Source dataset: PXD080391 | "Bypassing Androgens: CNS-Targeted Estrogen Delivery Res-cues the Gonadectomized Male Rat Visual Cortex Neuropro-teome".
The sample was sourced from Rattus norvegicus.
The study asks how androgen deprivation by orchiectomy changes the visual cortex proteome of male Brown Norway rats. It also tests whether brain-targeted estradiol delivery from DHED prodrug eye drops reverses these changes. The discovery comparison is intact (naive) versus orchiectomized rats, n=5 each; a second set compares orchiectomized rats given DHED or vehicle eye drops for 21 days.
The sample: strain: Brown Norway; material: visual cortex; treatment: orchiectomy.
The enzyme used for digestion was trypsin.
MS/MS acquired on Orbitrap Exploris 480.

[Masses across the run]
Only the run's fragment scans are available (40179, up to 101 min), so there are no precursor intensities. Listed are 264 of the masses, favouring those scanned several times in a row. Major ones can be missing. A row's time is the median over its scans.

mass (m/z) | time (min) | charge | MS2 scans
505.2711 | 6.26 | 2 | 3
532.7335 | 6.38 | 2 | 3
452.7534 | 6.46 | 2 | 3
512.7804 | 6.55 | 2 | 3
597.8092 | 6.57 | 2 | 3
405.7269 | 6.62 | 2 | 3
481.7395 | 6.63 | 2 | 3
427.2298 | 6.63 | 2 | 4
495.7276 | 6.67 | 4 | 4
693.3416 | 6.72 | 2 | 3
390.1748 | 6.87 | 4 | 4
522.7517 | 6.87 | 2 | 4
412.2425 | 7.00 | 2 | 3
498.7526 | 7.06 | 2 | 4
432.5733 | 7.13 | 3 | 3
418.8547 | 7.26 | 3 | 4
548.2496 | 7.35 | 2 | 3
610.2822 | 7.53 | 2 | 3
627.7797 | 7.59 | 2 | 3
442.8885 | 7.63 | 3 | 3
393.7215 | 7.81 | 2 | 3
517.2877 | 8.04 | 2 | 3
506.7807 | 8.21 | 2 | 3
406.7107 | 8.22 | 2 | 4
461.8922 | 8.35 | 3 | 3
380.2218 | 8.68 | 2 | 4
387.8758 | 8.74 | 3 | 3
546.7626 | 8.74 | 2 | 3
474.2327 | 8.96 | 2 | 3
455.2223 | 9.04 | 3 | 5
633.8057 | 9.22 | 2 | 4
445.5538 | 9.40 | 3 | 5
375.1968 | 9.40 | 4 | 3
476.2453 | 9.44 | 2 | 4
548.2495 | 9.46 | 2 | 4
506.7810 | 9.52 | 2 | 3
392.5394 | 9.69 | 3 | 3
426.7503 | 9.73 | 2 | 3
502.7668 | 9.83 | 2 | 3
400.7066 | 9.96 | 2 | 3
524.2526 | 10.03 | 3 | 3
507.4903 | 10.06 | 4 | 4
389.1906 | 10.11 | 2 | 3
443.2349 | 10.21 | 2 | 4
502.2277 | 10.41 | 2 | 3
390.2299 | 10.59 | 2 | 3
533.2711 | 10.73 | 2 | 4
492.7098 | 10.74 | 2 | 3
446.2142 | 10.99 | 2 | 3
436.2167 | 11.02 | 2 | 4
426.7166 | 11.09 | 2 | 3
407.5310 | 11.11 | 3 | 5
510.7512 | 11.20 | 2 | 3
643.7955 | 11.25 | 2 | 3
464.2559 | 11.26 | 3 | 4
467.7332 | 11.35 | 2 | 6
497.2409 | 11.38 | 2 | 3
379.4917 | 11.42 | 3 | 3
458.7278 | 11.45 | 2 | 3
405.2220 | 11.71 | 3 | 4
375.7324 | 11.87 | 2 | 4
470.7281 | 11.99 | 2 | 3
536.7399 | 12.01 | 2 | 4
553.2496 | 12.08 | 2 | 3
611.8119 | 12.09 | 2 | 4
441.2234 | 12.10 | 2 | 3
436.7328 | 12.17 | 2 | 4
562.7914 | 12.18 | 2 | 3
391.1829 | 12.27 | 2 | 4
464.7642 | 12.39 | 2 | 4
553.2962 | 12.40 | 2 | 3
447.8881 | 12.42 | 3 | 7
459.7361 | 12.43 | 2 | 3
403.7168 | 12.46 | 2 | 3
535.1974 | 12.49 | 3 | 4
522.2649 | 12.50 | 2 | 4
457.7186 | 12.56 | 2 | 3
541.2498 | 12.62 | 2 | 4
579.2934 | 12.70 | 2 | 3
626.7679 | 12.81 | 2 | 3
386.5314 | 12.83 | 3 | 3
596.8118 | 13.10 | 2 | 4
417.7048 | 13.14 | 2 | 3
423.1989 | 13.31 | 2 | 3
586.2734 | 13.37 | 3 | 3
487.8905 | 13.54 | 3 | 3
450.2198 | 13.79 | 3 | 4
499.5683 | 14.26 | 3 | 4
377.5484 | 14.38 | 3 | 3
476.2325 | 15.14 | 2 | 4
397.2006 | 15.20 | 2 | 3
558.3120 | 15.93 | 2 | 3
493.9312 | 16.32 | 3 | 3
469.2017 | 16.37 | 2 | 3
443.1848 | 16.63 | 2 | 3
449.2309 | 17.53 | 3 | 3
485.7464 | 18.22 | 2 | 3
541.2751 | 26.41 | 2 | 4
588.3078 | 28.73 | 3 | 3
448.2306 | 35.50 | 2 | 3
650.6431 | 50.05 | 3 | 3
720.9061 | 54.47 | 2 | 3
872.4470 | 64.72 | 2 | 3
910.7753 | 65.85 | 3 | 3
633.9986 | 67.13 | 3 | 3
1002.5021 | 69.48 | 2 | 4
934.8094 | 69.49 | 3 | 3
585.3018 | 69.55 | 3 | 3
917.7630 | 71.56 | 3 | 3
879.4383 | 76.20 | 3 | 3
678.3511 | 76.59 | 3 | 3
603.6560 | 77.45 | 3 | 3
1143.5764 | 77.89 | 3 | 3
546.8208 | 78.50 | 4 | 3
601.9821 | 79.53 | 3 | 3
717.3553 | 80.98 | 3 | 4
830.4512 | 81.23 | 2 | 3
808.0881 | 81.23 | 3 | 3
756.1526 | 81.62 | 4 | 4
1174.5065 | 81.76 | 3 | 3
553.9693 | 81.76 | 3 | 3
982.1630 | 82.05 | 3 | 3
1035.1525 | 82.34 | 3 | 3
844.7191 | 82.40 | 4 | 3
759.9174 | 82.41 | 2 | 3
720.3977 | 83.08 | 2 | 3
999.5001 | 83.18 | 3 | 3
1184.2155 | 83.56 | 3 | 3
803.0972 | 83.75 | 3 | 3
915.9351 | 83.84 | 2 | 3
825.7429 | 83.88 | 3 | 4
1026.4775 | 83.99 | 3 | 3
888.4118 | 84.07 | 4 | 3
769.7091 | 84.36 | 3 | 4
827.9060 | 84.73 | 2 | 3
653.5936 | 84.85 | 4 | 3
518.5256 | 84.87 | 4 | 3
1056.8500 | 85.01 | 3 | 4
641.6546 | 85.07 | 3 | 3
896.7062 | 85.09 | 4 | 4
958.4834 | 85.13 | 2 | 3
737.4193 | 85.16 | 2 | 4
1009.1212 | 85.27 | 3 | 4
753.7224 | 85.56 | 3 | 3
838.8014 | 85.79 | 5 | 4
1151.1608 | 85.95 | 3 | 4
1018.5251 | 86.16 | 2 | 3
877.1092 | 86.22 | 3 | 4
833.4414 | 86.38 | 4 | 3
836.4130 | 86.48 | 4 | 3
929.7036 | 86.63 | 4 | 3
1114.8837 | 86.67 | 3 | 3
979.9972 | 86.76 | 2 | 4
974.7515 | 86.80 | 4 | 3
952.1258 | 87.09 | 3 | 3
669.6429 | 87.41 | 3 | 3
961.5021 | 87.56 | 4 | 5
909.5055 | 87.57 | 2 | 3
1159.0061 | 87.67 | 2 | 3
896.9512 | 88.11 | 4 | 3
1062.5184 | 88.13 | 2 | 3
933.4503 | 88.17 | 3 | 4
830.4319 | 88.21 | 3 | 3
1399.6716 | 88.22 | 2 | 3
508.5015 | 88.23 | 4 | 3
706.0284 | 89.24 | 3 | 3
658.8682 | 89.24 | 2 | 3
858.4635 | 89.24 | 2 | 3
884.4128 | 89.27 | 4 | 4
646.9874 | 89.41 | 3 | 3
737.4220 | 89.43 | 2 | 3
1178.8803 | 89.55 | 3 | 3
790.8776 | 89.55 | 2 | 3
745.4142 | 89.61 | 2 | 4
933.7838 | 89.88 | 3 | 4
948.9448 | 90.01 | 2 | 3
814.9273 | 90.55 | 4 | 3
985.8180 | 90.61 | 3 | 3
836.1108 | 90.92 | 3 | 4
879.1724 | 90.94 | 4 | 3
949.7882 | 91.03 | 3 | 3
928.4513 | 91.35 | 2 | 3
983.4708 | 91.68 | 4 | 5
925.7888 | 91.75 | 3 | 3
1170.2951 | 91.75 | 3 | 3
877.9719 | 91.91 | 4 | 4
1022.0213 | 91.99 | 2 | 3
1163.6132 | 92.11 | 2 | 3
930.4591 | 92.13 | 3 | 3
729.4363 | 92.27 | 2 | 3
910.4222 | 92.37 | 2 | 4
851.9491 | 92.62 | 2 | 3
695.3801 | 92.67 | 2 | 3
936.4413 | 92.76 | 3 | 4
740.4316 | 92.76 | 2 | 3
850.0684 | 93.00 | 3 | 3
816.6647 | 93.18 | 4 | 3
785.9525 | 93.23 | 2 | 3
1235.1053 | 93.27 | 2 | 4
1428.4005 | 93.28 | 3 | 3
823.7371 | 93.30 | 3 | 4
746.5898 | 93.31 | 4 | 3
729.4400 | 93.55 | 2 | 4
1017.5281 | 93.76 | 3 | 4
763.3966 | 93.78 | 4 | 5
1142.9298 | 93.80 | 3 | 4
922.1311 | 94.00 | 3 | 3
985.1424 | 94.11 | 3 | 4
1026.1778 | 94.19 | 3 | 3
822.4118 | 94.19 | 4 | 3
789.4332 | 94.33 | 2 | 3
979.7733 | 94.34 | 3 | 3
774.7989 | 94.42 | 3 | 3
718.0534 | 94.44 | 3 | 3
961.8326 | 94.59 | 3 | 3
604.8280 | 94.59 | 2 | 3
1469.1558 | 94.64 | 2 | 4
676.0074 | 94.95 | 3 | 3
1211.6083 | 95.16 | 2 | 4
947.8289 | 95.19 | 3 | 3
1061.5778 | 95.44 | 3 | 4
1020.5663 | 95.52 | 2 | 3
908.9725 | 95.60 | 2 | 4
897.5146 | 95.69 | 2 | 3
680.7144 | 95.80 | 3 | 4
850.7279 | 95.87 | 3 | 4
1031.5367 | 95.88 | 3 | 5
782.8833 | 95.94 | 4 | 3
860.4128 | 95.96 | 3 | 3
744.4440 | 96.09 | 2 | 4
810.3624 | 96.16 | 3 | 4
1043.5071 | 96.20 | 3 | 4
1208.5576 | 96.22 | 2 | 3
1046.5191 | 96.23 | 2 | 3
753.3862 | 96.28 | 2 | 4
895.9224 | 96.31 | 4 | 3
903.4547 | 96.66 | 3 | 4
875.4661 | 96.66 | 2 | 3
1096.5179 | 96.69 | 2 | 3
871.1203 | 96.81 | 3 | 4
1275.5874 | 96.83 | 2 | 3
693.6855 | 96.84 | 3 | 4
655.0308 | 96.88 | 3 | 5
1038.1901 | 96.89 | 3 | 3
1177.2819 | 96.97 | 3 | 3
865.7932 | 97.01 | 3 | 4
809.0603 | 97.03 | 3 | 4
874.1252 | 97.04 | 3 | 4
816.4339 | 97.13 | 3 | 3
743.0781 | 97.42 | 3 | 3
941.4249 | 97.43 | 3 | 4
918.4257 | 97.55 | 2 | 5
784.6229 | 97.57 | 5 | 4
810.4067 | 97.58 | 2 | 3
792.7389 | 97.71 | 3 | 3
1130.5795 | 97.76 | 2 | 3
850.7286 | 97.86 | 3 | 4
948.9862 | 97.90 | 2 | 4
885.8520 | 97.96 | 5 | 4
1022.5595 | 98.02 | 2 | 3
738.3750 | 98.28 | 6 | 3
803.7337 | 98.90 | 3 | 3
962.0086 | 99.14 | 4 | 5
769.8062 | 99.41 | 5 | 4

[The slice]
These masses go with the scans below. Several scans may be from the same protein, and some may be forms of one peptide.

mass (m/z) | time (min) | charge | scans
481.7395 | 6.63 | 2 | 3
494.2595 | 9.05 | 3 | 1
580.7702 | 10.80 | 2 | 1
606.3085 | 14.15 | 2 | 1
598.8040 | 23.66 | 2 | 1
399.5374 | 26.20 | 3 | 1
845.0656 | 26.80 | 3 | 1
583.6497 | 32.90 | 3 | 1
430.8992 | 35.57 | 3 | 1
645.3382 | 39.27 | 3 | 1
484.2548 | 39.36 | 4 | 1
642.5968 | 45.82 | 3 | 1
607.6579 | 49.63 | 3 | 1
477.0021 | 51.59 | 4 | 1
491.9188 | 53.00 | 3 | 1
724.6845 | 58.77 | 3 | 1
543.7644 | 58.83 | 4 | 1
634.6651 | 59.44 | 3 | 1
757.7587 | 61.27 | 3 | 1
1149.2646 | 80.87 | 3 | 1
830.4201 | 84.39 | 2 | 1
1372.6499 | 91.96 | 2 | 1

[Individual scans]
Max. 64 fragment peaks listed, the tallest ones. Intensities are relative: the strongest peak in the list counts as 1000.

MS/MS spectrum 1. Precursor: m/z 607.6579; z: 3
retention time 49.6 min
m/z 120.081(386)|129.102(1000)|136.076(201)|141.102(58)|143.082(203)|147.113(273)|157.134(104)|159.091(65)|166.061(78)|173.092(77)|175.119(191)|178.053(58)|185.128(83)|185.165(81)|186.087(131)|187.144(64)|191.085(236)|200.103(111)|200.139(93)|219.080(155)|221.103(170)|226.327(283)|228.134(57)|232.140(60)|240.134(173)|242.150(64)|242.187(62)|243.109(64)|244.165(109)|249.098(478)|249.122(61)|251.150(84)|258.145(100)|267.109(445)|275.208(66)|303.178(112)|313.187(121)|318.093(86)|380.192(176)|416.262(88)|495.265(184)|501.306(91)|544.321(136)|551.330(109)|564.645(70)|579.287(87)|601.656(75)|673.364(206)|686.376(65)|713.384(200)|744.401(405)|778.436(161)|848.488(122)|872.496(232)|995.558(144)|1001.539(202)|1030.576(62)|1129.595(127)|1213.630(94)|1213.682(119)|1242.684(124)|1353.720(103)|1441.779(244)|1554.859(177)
Candidate peptides:
* EHLAQLQEKAEQIAGR (confident, 99%)
Interpreted peaks: y1 175.119; y2 232.140; y3 303.178; y4 416.262; y5 544.321; y6 673.364; y7 744.401; y8 872.496; y9 1001.539; y10 1129.595; y11 1242.684; y13 1441.779; y14 1554.859; y15(3+) 564.645; b2 267.109; b3 380.192; b5 579.287; y12-17 1353.720; b2-18 249.098; precursor-18(3+) 601.656; internal IAG 242.150; internal LAQ 313.187

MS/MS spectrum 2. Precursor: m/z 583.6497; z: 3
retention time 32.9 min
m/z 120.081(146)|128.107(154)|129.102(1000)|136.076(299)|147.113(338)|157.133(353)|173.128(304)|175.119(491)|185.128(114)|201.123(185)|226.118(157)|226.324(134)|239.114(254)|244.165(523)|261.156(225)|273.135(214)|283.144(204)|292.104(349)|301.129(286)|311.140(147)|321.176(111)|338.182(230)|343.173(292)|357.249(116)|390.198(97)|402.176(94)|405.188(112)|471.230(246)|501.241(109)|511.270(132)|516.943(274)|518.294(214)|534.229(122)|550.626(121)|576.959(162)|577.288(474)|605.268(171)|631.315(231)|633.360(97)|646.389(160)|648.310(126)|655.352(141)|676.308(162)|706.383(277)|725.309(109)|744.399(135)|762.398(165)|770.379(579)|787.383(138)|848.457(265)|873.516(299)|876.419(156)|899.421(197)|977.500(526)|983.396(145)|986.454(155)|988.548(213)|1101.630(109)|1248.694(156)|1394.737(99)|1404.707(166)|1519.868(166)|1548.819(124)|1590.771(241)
Candidate peptides:
* VTHYFIDLNKKENK (confident, 99%)
Interpreted peaks: y1 147.113; y2 261.156; y3 390.198; y4 518.294; y5 646.389; y7 873.516; y8 988.548; y9 1101.630; y10 1248.694; y11(2+) 706.383; y12 1548.819; y12(3+) 516.943; y13(3+) 550.626; b2 201.123; b3 338.182; b4 501.241; b5 648.310; b7 876.419; y1-18 129.102; y11-17 1394.737; a2 173.128; internal THY 402.176; imm F 120.081; imm Y 136.076
Another precursor seems to contribute: RADQLADESLESTRR, charge 3, m/z 582.96; its peaks: y1 175.119; b3 343.173; b4 471.230; b6 655.352; b7 770.379; y7 848.457; b8 899.421; y8 977.500; b9 986.454; y12 1404.707; y14 1590.771

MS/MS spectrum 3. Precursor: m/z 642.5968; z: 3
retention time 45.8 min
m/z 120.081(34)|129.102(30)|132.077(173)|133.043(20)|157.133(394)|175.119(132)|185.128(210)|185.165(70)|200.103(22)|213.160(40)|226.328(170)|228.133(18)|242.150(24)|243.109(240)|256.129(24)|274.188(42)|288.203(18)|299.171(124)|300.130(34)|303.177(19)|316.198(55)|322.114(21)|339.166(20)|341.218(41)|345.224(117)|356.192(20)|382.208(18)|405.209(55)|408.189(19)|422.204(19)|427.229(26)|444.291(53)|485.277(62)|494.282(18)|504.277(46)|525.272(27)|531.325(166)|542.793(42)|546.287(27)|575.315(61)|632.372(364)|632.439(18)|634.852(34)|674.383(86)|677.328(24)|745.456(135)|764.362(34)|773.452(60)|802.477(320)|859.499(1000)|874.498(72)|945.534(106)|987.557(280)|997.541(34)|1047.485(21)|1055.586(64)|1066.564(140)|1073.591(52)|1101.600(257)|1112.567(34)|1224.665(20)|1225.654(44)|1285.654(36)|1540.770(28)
Candidate peptides:
* NESSHGGEFGC(cam)SMEELR (fairly confident, 90%)
Interpreted peaks: y1 175.119; y2 288.203; y4 546.287; y5 677.328; y5(2+) 339.166; y6 764.362; imm F 120.081; imm C(cam) 133.043

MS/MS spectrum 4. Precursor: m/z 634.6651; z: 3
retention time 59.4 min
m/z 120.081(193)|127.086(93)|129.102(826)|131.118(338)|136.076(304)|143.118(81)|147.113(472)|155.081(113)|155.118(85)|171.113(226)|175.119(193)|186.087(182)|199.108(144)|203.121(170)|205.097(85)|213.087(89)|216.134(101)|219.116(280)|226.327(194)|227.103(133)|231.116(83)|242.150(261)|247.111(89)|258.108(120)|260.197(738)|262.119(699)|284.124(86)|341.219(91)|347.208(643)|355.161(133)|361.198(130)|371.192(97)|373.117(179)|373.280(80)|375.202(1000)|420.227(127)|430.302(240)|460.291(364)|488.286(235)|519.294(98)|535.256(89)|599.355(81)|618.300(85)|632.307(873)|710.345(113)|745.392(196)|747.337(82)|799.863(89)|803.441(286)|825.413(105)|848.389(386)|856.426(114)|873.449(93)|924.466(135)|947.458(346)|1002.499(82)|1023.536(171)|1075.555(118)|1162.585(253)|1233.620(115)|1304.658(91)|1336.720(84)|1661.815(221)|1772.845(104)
Candidate peptides:
* ANVKGYLGPEQLPDC(cam)LK (confident, 99%)
Interpreted peaks: y1 147.113; y2 260.197; y3 420.227; y4 535.256; y5 632.307; y6 745.392; y7 873.449; y8 1002.499; b2 186.087; b8 803.441; y1-18 129.102; y7-17 856.426; internal GPE 284.124; internal PEQ 355.161; internal PDC(cam) 373.117; imm Y 136.076
Another precursor seems to contribute: LQELDAASKVTEQEWR, charge 3, m/z 634.99; its peaks: y1 175.119; b2 242.150; y2 361.198; b3 371.192; y4 618.300; y5 747.337; y6 848.389; y7 947.458; y8 1075.555; y9 1162.585; y10 1233.620; y11 1304.658; y14 1661.815

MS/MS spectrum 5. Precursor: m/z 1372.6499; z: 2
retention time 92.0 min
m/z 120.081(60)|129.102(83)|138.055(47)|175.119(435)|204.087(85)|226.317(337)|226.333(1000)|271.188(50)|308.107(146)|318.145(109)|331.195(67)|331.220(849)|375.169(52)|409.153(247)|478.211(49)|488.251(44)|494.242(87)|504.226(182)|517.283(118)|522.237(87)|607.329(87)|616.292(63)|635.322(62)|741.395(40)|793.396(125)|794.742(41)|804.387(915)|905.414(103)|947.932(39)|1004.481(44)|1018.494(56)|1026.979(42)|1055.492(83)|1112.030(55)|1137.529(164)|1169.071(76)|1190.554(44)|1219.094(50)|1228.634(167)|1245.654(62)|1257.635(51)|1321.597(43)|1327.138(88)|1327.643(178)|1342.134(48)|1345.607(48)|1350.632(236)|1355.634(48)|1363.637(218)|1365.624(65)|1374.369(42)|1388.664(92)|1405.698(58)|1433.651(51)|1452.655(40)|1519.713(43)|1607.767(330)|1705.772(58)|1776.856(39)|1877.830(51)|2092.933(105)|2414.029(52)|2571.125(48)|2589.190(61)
Candidate peptides:
* FC(cam)TLLGGTTADAMC(cam)PILEFEADRR (confident, 99%)
Interpreted peaks: y1 175.119; y2 331.220; y4 517.283; y6 793.396; y10 1245.654; y11 1405.698; y13 1607.767; y13(2+) 804.387; y16(2+) 947.932; y18(2+) 1026.979; y19(2+) 1055.492; y20(2+) 1112.030; y22(2+) 1219.094; b2 308.107; b3 409.153; b4 522.237; b5 635.322; b11 1137.529; y7-17 905.414; y8-17 1018.494; y10-17 1228.634; y11-17 1388.664; y12-17 1519.713; y14-17 1705.772; y19-17 2092.933; b4-18 504.226; b10-18 1004.481; b12-18 1190.554; b13-18 1321.597; a4 494.242; a5 607.329; precursor-18(2+) 1363.637; internal C(cam)TL 375.169; internal C(cam)TLL 488.251; imm F 120.081

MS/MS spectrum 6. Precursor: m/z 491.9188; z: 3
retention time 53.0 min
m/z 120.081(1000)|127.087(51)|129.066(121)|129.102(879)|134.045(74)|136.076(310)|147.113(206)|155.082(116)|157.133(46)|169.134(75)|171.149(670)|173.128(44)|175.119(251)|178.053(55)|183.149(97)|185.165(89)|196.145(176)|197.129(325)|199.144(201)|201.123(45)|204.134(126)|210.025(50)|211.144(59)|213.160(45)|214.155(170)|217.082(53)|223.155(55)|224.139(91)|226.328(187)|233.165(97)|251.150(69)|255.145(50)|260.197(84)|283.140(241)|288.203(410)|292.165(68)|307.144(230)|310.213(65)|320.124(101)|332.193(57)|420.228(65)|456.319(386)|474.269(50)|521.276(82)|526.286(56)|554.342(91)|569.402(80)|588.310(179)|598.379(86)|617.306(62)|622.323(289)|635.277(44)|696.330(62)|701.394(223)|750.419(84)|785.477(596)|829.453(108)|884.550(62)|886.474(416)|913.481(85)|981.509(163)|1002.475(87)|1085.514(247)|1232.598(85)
Candidate peptides:
* QIFGDYKTTICGK (confident, 99%)
Interpreted peaks: y1 147.113; y2 204.134; y3 307.144; y4 420.228; y5 521.276; y6 622.323; y7 750.419; y8 913.481; y11 1232.598; y1-18 129.102; b2-18 224.139; a2 214.155; internal FGD 320.124; imm F 120.081; imm Y 136.076

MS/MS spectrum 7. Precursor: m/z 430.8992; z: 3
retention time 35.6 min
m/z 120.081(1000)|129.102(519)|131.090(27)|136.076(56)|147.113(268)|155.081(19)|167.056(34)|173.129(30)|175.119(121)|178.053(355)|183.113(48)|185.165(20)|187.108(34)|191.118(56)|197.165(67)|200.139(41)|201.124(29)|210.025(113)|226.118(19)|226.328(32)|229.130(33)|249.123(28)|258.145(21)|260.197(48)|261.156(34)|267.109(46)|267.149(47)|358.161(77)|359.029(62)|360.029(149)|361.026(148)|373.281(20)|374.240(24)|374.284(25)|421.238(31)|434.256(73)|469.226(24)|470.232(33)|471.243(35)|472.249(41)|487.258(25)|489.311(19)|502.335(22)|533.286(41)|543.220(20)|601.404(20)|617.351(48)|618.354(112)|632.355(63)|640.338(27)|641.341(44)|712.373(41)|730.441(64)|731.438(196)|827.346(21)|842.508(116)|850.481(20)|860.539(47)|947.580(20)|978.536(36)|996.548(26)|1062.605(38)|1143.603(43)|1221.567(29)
Candidate peptides:
* FFEHEVKLNK (confident, 99%)
Interpreted peaks: y1 147.113; y2 261.156; y3 374.240; y4 502.335; y5 601.404; y6 730.441; y7(2+) 434.256; y8 996.548; y1-18 129.102; y7-17 850.481; y8-18 978.536; a2 267.149; internal FEHE 543.220; imm F 120.081

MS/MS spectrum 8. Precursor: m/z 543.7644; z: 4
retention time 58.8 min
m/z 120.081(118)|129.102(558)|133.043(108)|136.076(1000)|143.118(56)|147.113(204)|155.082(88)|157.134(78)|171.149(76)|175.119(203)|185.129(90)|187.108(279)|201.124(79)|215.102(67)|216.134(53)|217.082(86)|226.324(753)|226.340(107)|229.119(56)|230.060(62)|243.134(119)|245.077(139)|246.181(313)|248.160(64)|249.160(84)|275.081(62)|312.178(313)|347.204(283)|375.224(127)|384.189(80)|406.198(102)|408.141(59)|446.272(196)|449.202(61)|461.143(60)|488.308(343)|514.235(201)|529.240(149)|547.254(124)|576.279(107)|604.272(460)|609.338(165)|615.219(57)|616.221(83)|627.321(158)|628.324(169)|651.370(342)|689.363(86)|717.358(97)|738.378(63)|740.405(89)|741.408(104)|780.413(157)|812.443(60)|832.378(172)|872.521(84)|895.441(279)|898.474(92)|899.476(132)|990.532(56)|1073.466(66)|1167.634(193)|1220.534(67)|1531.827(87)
Candidate peptides:
* IADPEHDHTGFLTEYVATR (fairly confident, 90%)
Interpreted peaks: y1 175.119; y3 347.204; y4 446.272; y5 609.338; y6 738.378; b2 185.129; b10 1073.466; b11 1220.534; a2 157.134; imm F 120.081; imm Y 136.076
Another precursor seems to contribute: C(cam)NADPGLSALLSDHR, charge 3, m/z 542.59; its peaks: b2 275.081; y2 312.178; b4 461.143; y4 514.235; b6 615.219; y5 627.321; y6 740.405; y8 898.474

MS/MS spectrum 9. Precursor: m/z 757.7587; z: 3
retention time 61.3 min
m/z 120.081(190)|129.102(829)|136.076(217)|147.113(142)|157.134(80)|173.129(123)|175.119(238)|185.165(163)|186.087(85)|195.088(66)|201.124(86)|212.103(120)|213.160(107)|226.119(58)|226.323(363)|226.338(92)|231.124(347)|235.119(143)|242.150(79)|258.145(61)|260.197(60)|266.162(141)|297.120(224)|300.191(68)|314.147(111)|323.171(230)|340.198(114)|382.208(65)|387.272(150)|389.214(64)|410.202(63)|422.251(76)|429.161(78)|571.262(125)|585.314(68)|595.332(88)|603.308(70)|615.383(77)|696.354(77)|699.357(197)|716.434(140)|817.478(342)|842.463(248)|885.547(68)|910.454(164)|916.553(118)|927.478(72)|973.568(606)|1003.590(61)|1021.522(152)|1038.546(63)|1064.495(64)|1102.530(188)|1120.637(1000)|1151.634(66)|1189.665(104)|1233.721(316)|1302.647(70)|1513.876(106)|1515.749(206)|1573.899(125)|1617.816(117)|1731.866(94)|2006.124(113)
Candidate peptides:
* KHGVYNPNKIFGVTTLDIVR (confident, 99%)
Interpreted peaks: y1 175.119; y3 387.272; y5 615.383; y6 716.434; y7 817.478; y8 916.553; y9 973.568; y10 1120.637; y11 1233.721; y18 2006.124; b2 266.162; b4 422.251; b5 585.314; b6 699.357; b8 910.454; b9 1038.546; b10 1151.634; b9-17 1021.522; internal VT-28 173.129; internal IV-28 185.165; internal HG 195.088; internal VT 201.124; internal NP 212.103; internal IV 213.160; internal GVT 258.145; internal PNK 340.198; imm F 120.081; imm Y 136.076
Another precursor seems to contribute: QGQIINPSEDPHLPQEEVLK, charge 3, m/z 757.73; its peaks: y1 147.113; b2 186.087; y2 260.197; b3 314.147; y7 842.463; y10 1189.665; y14 1617.816; y15 1731.866

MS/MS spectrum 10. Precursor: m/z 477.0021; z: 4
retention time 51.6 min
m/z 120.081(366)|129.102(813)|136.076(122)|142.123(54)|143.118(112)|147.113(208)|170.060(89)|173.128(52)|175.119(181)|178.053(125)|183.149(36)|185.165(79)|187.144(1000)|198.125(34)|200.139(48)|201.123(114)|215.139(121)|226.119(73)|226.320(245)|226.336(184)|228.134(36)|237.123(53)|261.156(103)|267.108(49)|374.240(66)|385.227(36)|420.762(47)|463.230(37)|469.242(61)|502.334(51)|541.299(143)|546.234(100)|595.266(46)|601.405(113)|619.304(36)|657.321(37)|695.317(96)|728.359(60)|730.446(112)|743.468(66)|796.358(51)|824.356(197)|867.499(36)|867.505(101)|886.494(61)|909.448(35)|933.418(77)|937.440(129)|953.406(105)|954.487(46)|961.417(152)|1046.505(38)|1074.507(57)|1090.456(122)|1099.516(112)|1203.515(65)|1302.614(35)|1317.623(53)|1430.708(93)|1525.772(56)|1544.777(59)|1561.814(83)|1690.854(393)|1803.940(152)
Compared with scan 7, the neutral mass is about 614.30 Da heavier. Recurring here: scan 7's y1, y2, y3, y4, y5 and y6.
Candidate peptides:
* TLEDRFFEHEVKLNK (confident, 99%)
Interpreted peaks: y1 147.113; y2 261.156; y3 374.240; y4 502.334; y5 601.405; y6 730.446; y7 867.505; y12 1561.814; y13 1690.854; y14 1803.940; b2 215.139; b7 909.448; y1-18 129.102; y12-17 1544.777; a2 187.144; imm F 120.081

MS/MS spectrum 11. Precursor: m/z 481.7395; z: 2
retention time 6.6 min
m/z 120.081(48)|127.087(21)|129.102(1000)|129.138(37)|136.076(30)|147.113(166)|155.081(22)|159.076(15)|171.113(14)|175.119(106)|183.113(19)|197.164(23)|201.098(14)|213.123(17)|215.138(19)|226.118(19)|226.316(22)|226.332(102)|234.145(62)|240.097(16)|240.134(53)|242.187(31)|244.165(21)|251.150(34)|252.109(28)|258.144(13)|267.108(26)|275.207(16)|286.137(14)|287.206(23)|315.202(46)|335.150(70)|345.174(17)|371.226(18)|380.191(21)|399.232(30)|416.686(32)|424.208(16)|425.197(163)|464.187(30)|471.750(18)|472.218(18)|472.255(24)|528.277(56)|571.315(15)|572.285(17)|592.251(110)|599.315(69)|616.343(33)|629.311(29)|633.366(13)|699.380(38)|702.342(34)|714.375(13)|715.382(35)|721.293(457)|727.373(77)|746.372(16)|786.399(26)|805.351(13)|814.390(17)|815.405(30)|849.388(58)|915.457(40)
Candidate peptides:
* LKEQEC(cam)R (confident, 99%)
Interpreted peaks: y1 175.119; y2 335.150; y3 464.187; y4 592.251; y5 721.293; y6 849.388; y6(2+) 425.197; b2 242.187; b3 371.226; y6-17(2+) 416.686

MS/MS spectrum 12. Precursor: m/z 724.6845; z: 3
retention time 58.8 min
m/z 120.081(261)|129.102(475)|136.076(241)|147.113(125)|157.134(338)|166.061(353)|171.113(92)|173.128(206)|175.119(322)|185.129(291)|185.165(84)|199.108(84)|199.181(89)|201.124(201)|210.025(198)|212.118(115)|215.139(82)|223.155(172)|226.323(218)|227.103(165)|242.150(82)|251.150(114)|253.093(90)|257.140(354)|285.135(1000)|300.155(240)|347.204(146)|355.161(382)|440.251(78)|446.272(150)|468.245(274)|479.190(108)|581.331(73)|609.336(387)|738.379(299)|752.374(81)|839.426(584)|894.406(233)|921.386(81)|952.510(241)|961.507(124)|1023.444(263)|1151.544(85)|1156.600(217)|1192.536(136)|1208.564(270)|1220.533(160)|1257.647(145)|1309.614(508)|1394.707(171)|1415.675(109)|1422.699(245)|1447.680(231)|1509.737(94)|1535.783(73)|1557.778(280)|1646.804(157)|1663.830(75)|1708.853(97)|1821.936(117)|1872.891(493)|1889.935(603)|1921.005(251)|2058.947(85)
The same neutral mass as scan 8, in a different charge state and at about the same time. Recurring here: that scan's b2, b11, y1, y3, y4, y5 and y6.
Candidate peptides:
* IADPEHDHTGFLTEYVATR (confident, 99%)
Interpreted peaks: y1 175.119; y3 347.204; y4 446.272; y5 609.336; y6 738.379; y7 839.426; y8 952.510; y10 1156.600; y11 1257.647; y12 1394.707; y13 1509.737; y14 1646.804; y16 1872.891; y18 2058.947; b2 185.129; b3 300.155; b11 1220.533; y8-17(2+) 468.245; a2 157.134; a11 1192.536; internal DPEH 479.190; imm F 120.081; imm Y 136.076

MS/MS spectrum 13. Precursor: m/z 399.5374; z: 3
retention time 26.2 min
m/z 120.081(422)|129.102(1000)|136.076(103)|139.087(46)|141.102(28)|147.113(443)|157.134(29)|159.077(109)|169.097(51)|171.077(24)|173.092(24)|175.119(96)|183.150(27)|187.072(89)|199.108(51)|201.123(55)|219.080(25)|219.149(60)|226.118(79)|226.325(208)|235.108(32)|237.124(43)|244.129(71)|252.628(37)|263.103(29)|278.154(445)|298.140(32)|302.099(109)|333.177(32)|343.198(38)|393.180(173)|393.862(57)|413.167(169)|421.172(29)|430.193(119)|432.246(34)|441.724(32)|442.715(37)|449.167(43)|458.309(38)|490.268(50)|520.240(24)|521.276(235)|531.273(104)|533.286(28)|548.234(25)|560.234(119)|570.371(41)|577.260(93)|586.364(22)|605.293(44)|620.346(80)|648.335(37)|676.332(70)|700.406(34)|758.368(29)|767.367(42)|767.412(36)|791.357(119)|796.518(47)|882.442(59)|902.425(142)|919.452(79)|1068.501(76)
Candidate peptides:
* KGEDFVKN(deam)MK (confident, 99%)
Interpreted peaks: y1 147.113; y2 278.154; y3 393.180; y4 521.276; y5 620.346; y6 767.412; y7 882.442; y7(2+) 441.724; y9 1068.501; b4 430.193; b5 577.260; b6 676.332; b8 919.452; y1-18 129.102; y4-17(2+) 252.628; b2-17 169.097; b3-17 298.140; b4-17 413.167; b5-17 560.234; b8-17 902.425; a6 648.335; precursor-17(3+) 393.862; internal GE-28 159.077; internal GE 187.072; internal DF-28 235.108; internal KN(deam) 244.129; internal DF 263.103; internal GED 302.099; internal VKN(deam) 343.198; internal GEDF 449.167; internal DFVK 490.268; imm F 120.081

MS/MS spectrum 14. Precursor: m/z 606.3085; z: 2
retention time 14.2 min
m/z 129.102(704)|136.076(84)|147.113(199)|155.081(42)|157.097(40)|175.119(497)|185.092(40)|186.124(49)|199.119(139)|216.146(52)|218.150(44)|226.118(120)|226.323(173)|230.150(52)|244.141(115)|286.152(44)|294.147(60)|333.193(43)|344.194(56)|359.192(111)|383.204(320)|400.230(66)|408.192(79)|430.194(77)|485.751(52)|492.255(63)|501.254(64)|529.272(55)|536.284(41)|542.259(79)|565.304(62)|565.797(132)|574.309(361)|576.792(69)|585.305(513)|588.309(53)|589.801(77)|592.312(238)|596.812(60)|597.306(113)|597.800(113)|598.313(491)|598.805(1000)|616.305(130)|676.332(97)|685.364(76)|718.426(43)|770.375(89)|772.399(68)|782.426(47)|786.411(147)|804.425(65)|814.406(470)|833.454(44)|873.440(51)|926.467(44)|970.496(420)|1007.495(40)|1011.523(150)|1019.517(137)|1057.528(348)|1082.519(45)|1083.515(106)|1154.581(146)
Relative to scan 13, the neutral mass is about 15.01 Da heavier. The peaks in common include scan 13's b4, b6 and y1. Shifted by that mass: that scan's y3 to 408.192, y4 to 536.284, y6 to 782.426, y9 to 1083.515.
Candidate peptides:
* KGEDFVKNM(ox)K (confident, 99%)
Interpreted peaks: y1 147.113; y2 294.147; y3 408.192; y4 536.284; y6 782.426; y9 1083.515; y9(2+) 542.259; b2 186.124; b4 430.194; b6 676.332; b7 804.425; y1-18 129.102; y2-64 230.150; y3-64 344.194; y6-64 718.426; y6-17(2+) 383.204; y7-64 833.454; y9-64 1019.517; b7-18 786.411; precursor-64(2+) 574.309; precursor-18(2+) 597.306; precursor-17(2+) 597.800

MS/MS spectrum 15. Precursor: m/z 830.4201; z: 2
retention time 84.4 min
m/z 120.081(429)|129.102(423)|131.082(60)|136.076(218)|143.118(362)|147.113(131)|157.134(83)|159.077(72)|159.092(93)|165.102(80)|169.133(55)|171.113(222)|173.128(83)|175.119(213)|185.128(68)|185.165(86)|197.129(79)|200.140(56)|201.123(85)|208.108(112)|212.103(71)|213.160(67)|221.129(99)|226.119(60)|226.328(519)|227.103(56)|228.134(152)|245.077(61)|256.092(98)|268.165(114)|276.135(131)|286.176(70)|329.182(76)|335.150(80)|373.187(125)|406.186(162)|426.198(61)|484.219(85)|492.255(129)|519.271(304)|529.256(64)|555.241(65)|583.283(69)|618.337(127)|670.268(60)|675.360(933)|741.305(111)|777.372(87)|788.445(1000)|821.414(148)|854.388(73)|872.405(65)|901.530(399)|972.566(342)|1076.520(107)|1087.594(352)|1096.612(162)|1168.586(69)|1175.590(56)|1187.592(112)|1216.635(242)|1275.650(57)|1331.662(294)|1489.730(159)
Candidate peptides:
* GLGTDEDAIIGVLAC(cam)R (confident, 99%)
Interpreted peaks: y1 175.119; y2 335.150; y3 406.186; y4 519.271; y5 618.337; y6 675.360; y7 788.445; y8 901.530; y9 972.566; y10 1087.594; y11 1216.635; y12 1331.662; y14 1489.730; b2 171.113; b3 228.134; b4 329.182; b9 872.405; b5-18 426.198; b6-18 555.241; b7-18 670.268; b8-18 741.305; b9-18 854.388; a2 143.118; a3 200.140; precursor-18(2+) 821.414; internal GT-28 131.082; internal AI-28 157.134; internal GT 159.077; internal AI 185.128; internal VL-28 185.165; internal VL 213.160; internal DE 245.077

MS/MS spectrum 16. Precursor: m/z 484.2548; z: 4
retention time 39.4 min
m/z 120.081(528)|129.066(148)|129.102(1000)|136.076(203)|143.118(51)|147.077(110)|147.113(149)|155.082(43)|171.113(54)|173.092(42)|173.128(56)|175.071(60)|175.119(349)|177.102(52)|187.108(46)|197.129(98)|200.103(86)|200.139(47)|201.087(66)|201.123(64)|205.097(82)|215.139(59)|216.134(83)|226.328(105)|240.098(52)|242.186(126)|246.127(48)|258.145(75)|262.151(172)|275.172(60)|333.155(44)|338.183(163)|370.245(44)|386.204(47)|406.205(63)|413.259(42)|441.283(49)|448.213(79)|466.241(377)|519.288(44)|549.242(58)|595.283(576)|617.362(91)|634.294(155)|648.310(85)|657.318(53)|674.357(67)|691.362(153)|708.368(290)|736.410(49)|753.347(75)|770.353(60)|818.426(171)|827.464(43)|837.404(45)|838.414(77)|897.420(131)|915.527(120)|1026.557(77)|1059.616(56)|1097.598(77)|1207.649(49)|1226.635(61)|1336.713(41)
Candidate peptides:
* LKQAKEEAQAEIEQYR (confident, 98%)
Interpreted peaks: y1 175.119; y2 338.183; y3 466.241; y4 595.283; y5 708.368; y6 837.404; b2 242.186; b3 370.245; b4 441.283; b7 827.464; b9 1026.557; b10 1097.598; b11 1226.635; imm Y 136.076

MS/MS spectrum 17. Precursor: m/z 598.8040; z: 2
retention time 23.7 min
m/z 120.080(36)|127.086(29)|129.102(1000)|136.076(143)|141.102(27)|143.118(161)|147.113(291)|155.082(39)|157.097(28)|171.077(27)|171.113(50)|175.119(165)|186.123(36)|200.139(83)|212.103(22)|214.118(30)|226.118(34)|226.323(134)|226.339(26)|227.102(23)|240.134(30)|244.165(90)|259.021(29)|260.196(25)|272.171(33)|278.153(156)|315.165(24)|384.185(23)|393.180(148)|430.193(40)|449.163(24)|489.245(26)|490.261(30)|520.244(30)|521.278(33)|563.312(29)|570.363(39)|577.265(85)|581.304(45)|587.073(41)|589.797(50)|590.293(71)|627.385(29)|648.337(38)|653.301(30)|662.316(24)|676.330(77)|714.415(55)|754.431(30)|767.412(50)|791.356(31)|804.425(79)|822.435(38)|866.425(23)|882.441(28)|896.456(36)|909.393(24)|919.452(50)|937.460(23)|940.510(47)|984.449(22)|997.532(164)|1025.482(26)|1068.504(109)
The same neutral mass as scan 13, in a different charge state, but 3 min earlier. Shared peaks include scan 13's b8, y1, y2, y3, y4, y6, y7 and y9.
Candidate peptides:
* KGEDFVKN(deam)MK (confident, 99%)
Interpreted peaks: y1 147.113; y2 278.153; y3 393.180; y4 521.278; y6 767.412; y7 882.441; y9 1068.504; b2 186.123; b3 315.165; b4 430.193; b5 577.265; b6 676.330; b7 804.425; b8 919.452; y1-18 129.102; a6 648.337; precursor-18(2+) 589.797; precursor-17(2+) 590.293; internal GEDF 449.163; imm F 120.080

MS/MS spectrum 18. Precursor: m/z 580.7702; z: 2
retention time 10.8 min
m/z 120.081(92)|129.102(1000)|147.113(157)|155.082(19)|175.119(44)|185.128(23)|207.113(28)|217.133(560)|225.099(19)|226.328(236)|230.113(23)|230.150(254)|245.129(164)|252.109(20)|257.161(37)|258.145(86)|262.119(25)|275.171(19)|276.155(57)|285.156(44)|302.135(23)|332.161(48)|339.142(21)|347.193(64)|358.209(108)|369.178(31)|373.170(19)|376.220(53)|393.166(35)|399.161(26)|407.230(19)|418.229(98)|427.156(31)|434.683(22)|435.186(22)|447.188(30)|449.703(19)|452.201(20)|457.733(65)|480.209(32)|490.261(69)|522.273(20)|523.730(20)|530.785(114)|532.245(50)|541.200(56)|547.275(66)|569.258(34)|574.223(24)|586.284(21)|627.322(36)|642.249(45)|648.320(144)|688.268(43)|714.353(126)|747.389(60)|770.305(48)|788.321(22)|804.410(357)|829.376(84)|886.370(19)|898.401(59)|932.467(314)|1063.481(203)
Candidate peptides: not identified
A peptide near this m/z would explain some peaks: TKQGVTEAAEK, charge 2, m/z 581.31; its peaks: y1 147.113; b2 230.150; y2 276.155; y3 347.193; b3 358.209; y4 418.229; y5 547.275; y6 648.320; y7 747.389; y8 804.410; y9 932.467

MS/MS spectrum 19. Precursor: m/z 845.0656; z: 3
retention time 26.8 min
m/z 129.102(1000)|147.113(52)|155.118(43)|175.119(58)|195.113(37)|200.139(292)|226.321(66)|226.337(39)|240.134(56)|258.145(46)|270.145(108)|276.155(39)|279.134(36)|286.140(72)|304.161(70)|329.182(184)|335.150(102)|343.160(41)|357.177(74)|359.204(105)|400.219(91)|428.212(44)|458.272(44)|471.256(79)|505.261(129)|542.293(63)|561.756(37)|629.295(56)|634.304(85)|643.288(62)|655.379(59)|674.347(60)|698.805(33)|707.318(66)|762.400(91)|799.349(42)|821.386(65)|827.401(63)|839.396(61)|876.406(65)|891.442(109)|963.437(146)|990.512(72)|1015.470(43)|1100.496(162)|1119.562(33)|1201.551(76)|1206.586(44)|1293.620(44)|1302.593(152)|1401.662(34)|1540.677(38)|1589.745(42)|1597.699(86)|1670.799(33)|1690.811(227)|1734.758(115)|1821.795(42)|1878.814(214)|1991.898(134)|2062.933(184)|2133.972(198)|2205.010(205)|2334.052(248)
Candidate peptides:
* AKEAAALGSHGSC(cam)SSEVEKETQEK (confident, 99%)
Interpreted peaks: y1 147.113; y2 276.155; y4 505.261; y5 634.304; y6 762.400; y7 891.442; y8 990.512; y9 1119.562; y10 1206.586; y11 1293.620; y13 1540.677; y14 1597.699; y14(2+) 799.349; y15 1734.758; y16 1821.795; y17 1878.814; y18 1991.898; y19 2062.933; y20 2133.972; y21 2205.010; y22 2334.052; y23(3+) 821.386; b2 200.139; b3 329.182; b4 400.219; b5 471.256; b6 542.293; b7 655.379; y1-18 129.102; y2-18 258.145; precursor-17(3+) 839.396; internal EAAA 343.160
Another precursor seems to contribute: VSTVTTHSSDSEVPSR, charge 2, m/z 844.91; its peaks: y1 175.119; y3 359.204; y4 458.272; y6 674.347; y8 876.406; y9 963.437; b10 1015.470; y10 1100.496; y11 1201.551; y12 1302.593; y13 1401.662; y15 1589.745

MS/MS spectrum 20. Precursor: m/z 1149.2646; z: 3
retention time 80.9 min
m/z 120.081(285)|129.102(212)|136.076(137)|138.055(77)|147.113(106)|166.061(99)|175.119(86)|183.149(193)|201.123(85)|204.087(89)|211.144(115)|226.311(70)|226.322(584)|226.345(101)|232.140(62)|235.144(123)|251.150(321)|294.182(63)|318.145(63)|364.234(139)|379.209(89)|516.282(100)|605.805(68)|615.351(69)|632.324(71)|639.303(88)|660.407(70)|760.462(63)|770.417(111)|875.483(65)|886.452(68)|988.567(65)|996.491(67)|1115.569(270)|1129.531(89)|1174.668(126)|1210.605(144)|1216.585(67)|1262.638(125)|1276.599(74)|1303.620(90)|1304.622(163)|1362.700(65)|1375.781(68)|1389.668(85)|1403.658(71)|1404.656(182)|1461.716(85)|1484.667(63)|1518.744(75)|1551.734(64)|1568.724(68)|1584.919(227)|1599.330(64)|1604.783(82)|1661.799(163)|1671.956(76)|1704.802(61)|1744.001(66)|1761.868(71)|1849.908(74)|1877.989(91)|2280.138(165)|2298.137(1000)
Candidate peptides:
* LHLQSTDYGNFLANEASPLTVSVIDDKLKEK (fairly confident, 90%)
Interpreted peaks: y1 147.113; y6 760.462; y7 875.483; y8 988.567; y10 1174.668; y14 1584.919; y15 1671.956; b2 251.150; b3 364.234; b10 1129.531; b11 1276.599; b12 1389.668; y1-18 129.102; internal HLQ 379.209; imm F 120.081; imm Y 136.076

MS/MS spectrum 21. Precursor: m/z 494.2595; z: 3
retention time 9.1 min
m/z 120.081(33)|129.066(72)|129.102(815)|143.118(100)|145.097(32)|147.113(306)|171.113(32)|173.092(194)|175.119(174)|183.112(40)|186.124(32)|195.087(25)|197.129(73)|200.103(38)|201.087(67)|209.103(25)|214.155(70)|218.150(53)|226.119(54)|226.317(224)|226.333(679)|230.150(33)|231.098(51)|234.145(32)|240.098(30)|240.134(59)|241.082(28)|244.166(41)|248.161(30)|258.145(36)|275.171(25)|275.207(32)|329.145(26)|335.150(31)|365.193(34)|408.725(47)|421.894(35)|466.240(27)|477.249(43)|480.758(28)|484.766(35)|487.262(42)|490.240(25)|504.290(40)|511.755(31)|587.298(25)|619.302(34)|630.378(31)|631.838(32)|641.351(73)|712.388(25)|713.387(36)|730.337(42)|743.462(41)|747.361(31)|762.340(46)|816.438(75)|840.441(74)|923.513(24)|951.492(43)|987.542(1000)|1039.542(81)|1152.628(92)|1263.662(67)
Candidate peptides:
* AEQLAQQAHSNRK (confident, 99%)
Interpreted peaks: y1 147.113; y4 504.290; y5 641.351; y6 712.388; y7 840.441; y9 1039.542; y10 1152.628; b2 201.087; b3 329.145; y1-18 129.102; y4-17 487.262; y9-17(2+) 511.755; y11-17 1263.662; y11-18(2+) 631.838; a2 173.092

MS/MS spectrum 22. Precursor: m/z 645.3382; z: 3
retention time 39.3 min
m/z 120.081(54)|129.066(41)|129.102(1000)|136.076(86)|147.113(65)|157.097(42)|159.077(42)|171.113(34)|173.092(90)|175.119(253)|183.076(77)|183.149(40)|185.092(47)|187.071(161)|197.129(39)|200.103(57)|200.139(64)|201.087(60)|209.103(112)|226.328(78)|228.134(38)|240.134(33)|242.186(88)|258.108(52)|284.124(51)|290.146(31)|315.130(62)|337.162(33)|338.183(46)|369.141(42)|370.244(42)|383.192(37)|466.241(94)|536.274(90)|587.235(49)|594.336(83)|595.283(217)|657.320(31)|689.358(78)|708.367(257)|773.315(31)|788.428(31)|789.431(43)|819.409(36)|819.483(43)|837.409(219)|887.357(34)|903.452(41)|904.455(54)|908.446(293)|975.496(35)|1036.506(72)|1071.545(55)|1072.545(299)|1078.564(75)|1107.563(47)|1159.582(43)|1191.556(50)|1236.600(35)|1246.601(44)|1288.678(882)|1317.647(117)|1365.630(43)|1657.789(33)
Same neutral mass as scan 16, at another charge and at about the same time. Shared peaks include that scan's b2, b3, y1, y2, y3, y4, y5 and y6.
Candidate peptides:
* LKQAKEEAQAEIEQYR (fairly confident, 95%)
Interpreted peaks: y1 175.119; y2 338.183; y3 466.241; y4 595.283; y5 708.367; y6 837.409; y7 908.446; y8 1036.506; y11 1365.630; b2 242.186; b3 370.244; imm Y 136.076
Another precursor seems to contribute: EAGEQVASSPADVAEKADR, charge 3, m/z 643.98; its peaks: b2 201.087; b3 258.108; y2 290.146; y6 689.358; y7 788.428; y8 903.452; y10 1071.545

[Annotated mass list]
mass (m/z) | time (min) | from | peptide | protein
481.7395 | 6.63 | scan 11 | LKEQEC(cam)R | Atp6v0d1
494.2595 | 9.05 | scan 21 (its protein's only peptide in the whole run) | AEQLAQQAHSNRK | Crh (rests on one peptide)
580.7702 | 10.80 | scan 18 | unassigned | -
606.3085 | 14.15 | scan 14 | KGEDFVKNM(ox)K | Mdh2
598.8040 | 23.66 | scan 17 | KGEDFVKN(deam)MK | Mdh2
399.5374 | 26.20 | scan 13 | KGEDFVKN(deam)MK | Mdh2
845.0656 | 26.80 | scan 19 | AKEAAALGSHGSC(cam)SSEVEKETQEK | Atp6v1g1
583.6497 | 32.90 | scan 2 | VTHYFIDLNKKENK | Phyhip
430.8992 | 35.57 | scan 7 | FFEHEVKLNK | Atp6v0d1
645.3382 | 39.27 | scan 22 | LKQAKEEAQAEIEQYR | Atp6v1g1
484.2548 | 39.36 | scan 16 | LKQAKEEAQAEIEQYR | Atp6v1g1
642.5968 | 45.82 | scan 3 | NESSHGGEFGC(cam)SMEELR | Atp2b2
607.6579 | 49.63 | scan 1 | EHLAQLQEKAEQIAGR | Phyhip
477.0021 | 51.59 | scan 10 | TLEDRFFEHEVKLNK | Atp6v0d1
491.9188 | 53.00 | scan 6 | QIFGDYKTTICGK | Plp1
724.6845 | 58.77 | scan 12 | IADPEHDHTGFLTEYVATR | Mapk3
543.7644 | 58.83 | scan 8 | IADPEHDHTGFLTEYVATR | Mapk3
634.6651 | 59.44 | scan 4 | ANVKGYLGPEQLPDC(cam)LK | Mdh2
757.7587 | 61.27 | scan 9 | KHGVYNPNKIFGVTTLDIVR | Mdh2
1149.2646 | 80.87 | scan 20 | LHLQSTDYGNFLANEASPLTVSVIDDKLKEK | Atp6v0d1
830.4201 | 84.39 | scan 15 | GLGTDEDAIIGVLAC(cam)R | Anxa4
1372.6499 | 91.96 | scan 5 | FC(cam)TLLGGTTADAMC(cam)PILEFEADRR | Atp6v0d1

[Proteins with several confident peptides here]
- Scans 1 and 2: 2 peptides of Phytanoyl-CoA hydroxylase-interacting protein (Phyhip, Q568Z9). These scans cover residues 34-47 and 118-133 of its 330 residues.
- Scans 4, 9, 13, 14 and 17: 3 peptides of Malate dehydrogenase, mitochondrial (Mdh2, P04636). These scans cover residues 75-91, 157-176 and 329-338 of its 338 residues.
- Scans 5, 7, 10, 11 and 20: 5 peptides of V-type proton ATPase subunit (Atp6v0d1, Q5M7T6). These scans cover residues 47-77, 196-219, 289-303 and 321-327 of its 351 residues.
- Scans 16, 19 and 22: 2 peptides of V-type proton ATPase subunit G (Atp6v1g1, B2GUV5). These scans cover residues 33-48 and 57-80 of its 118 residues.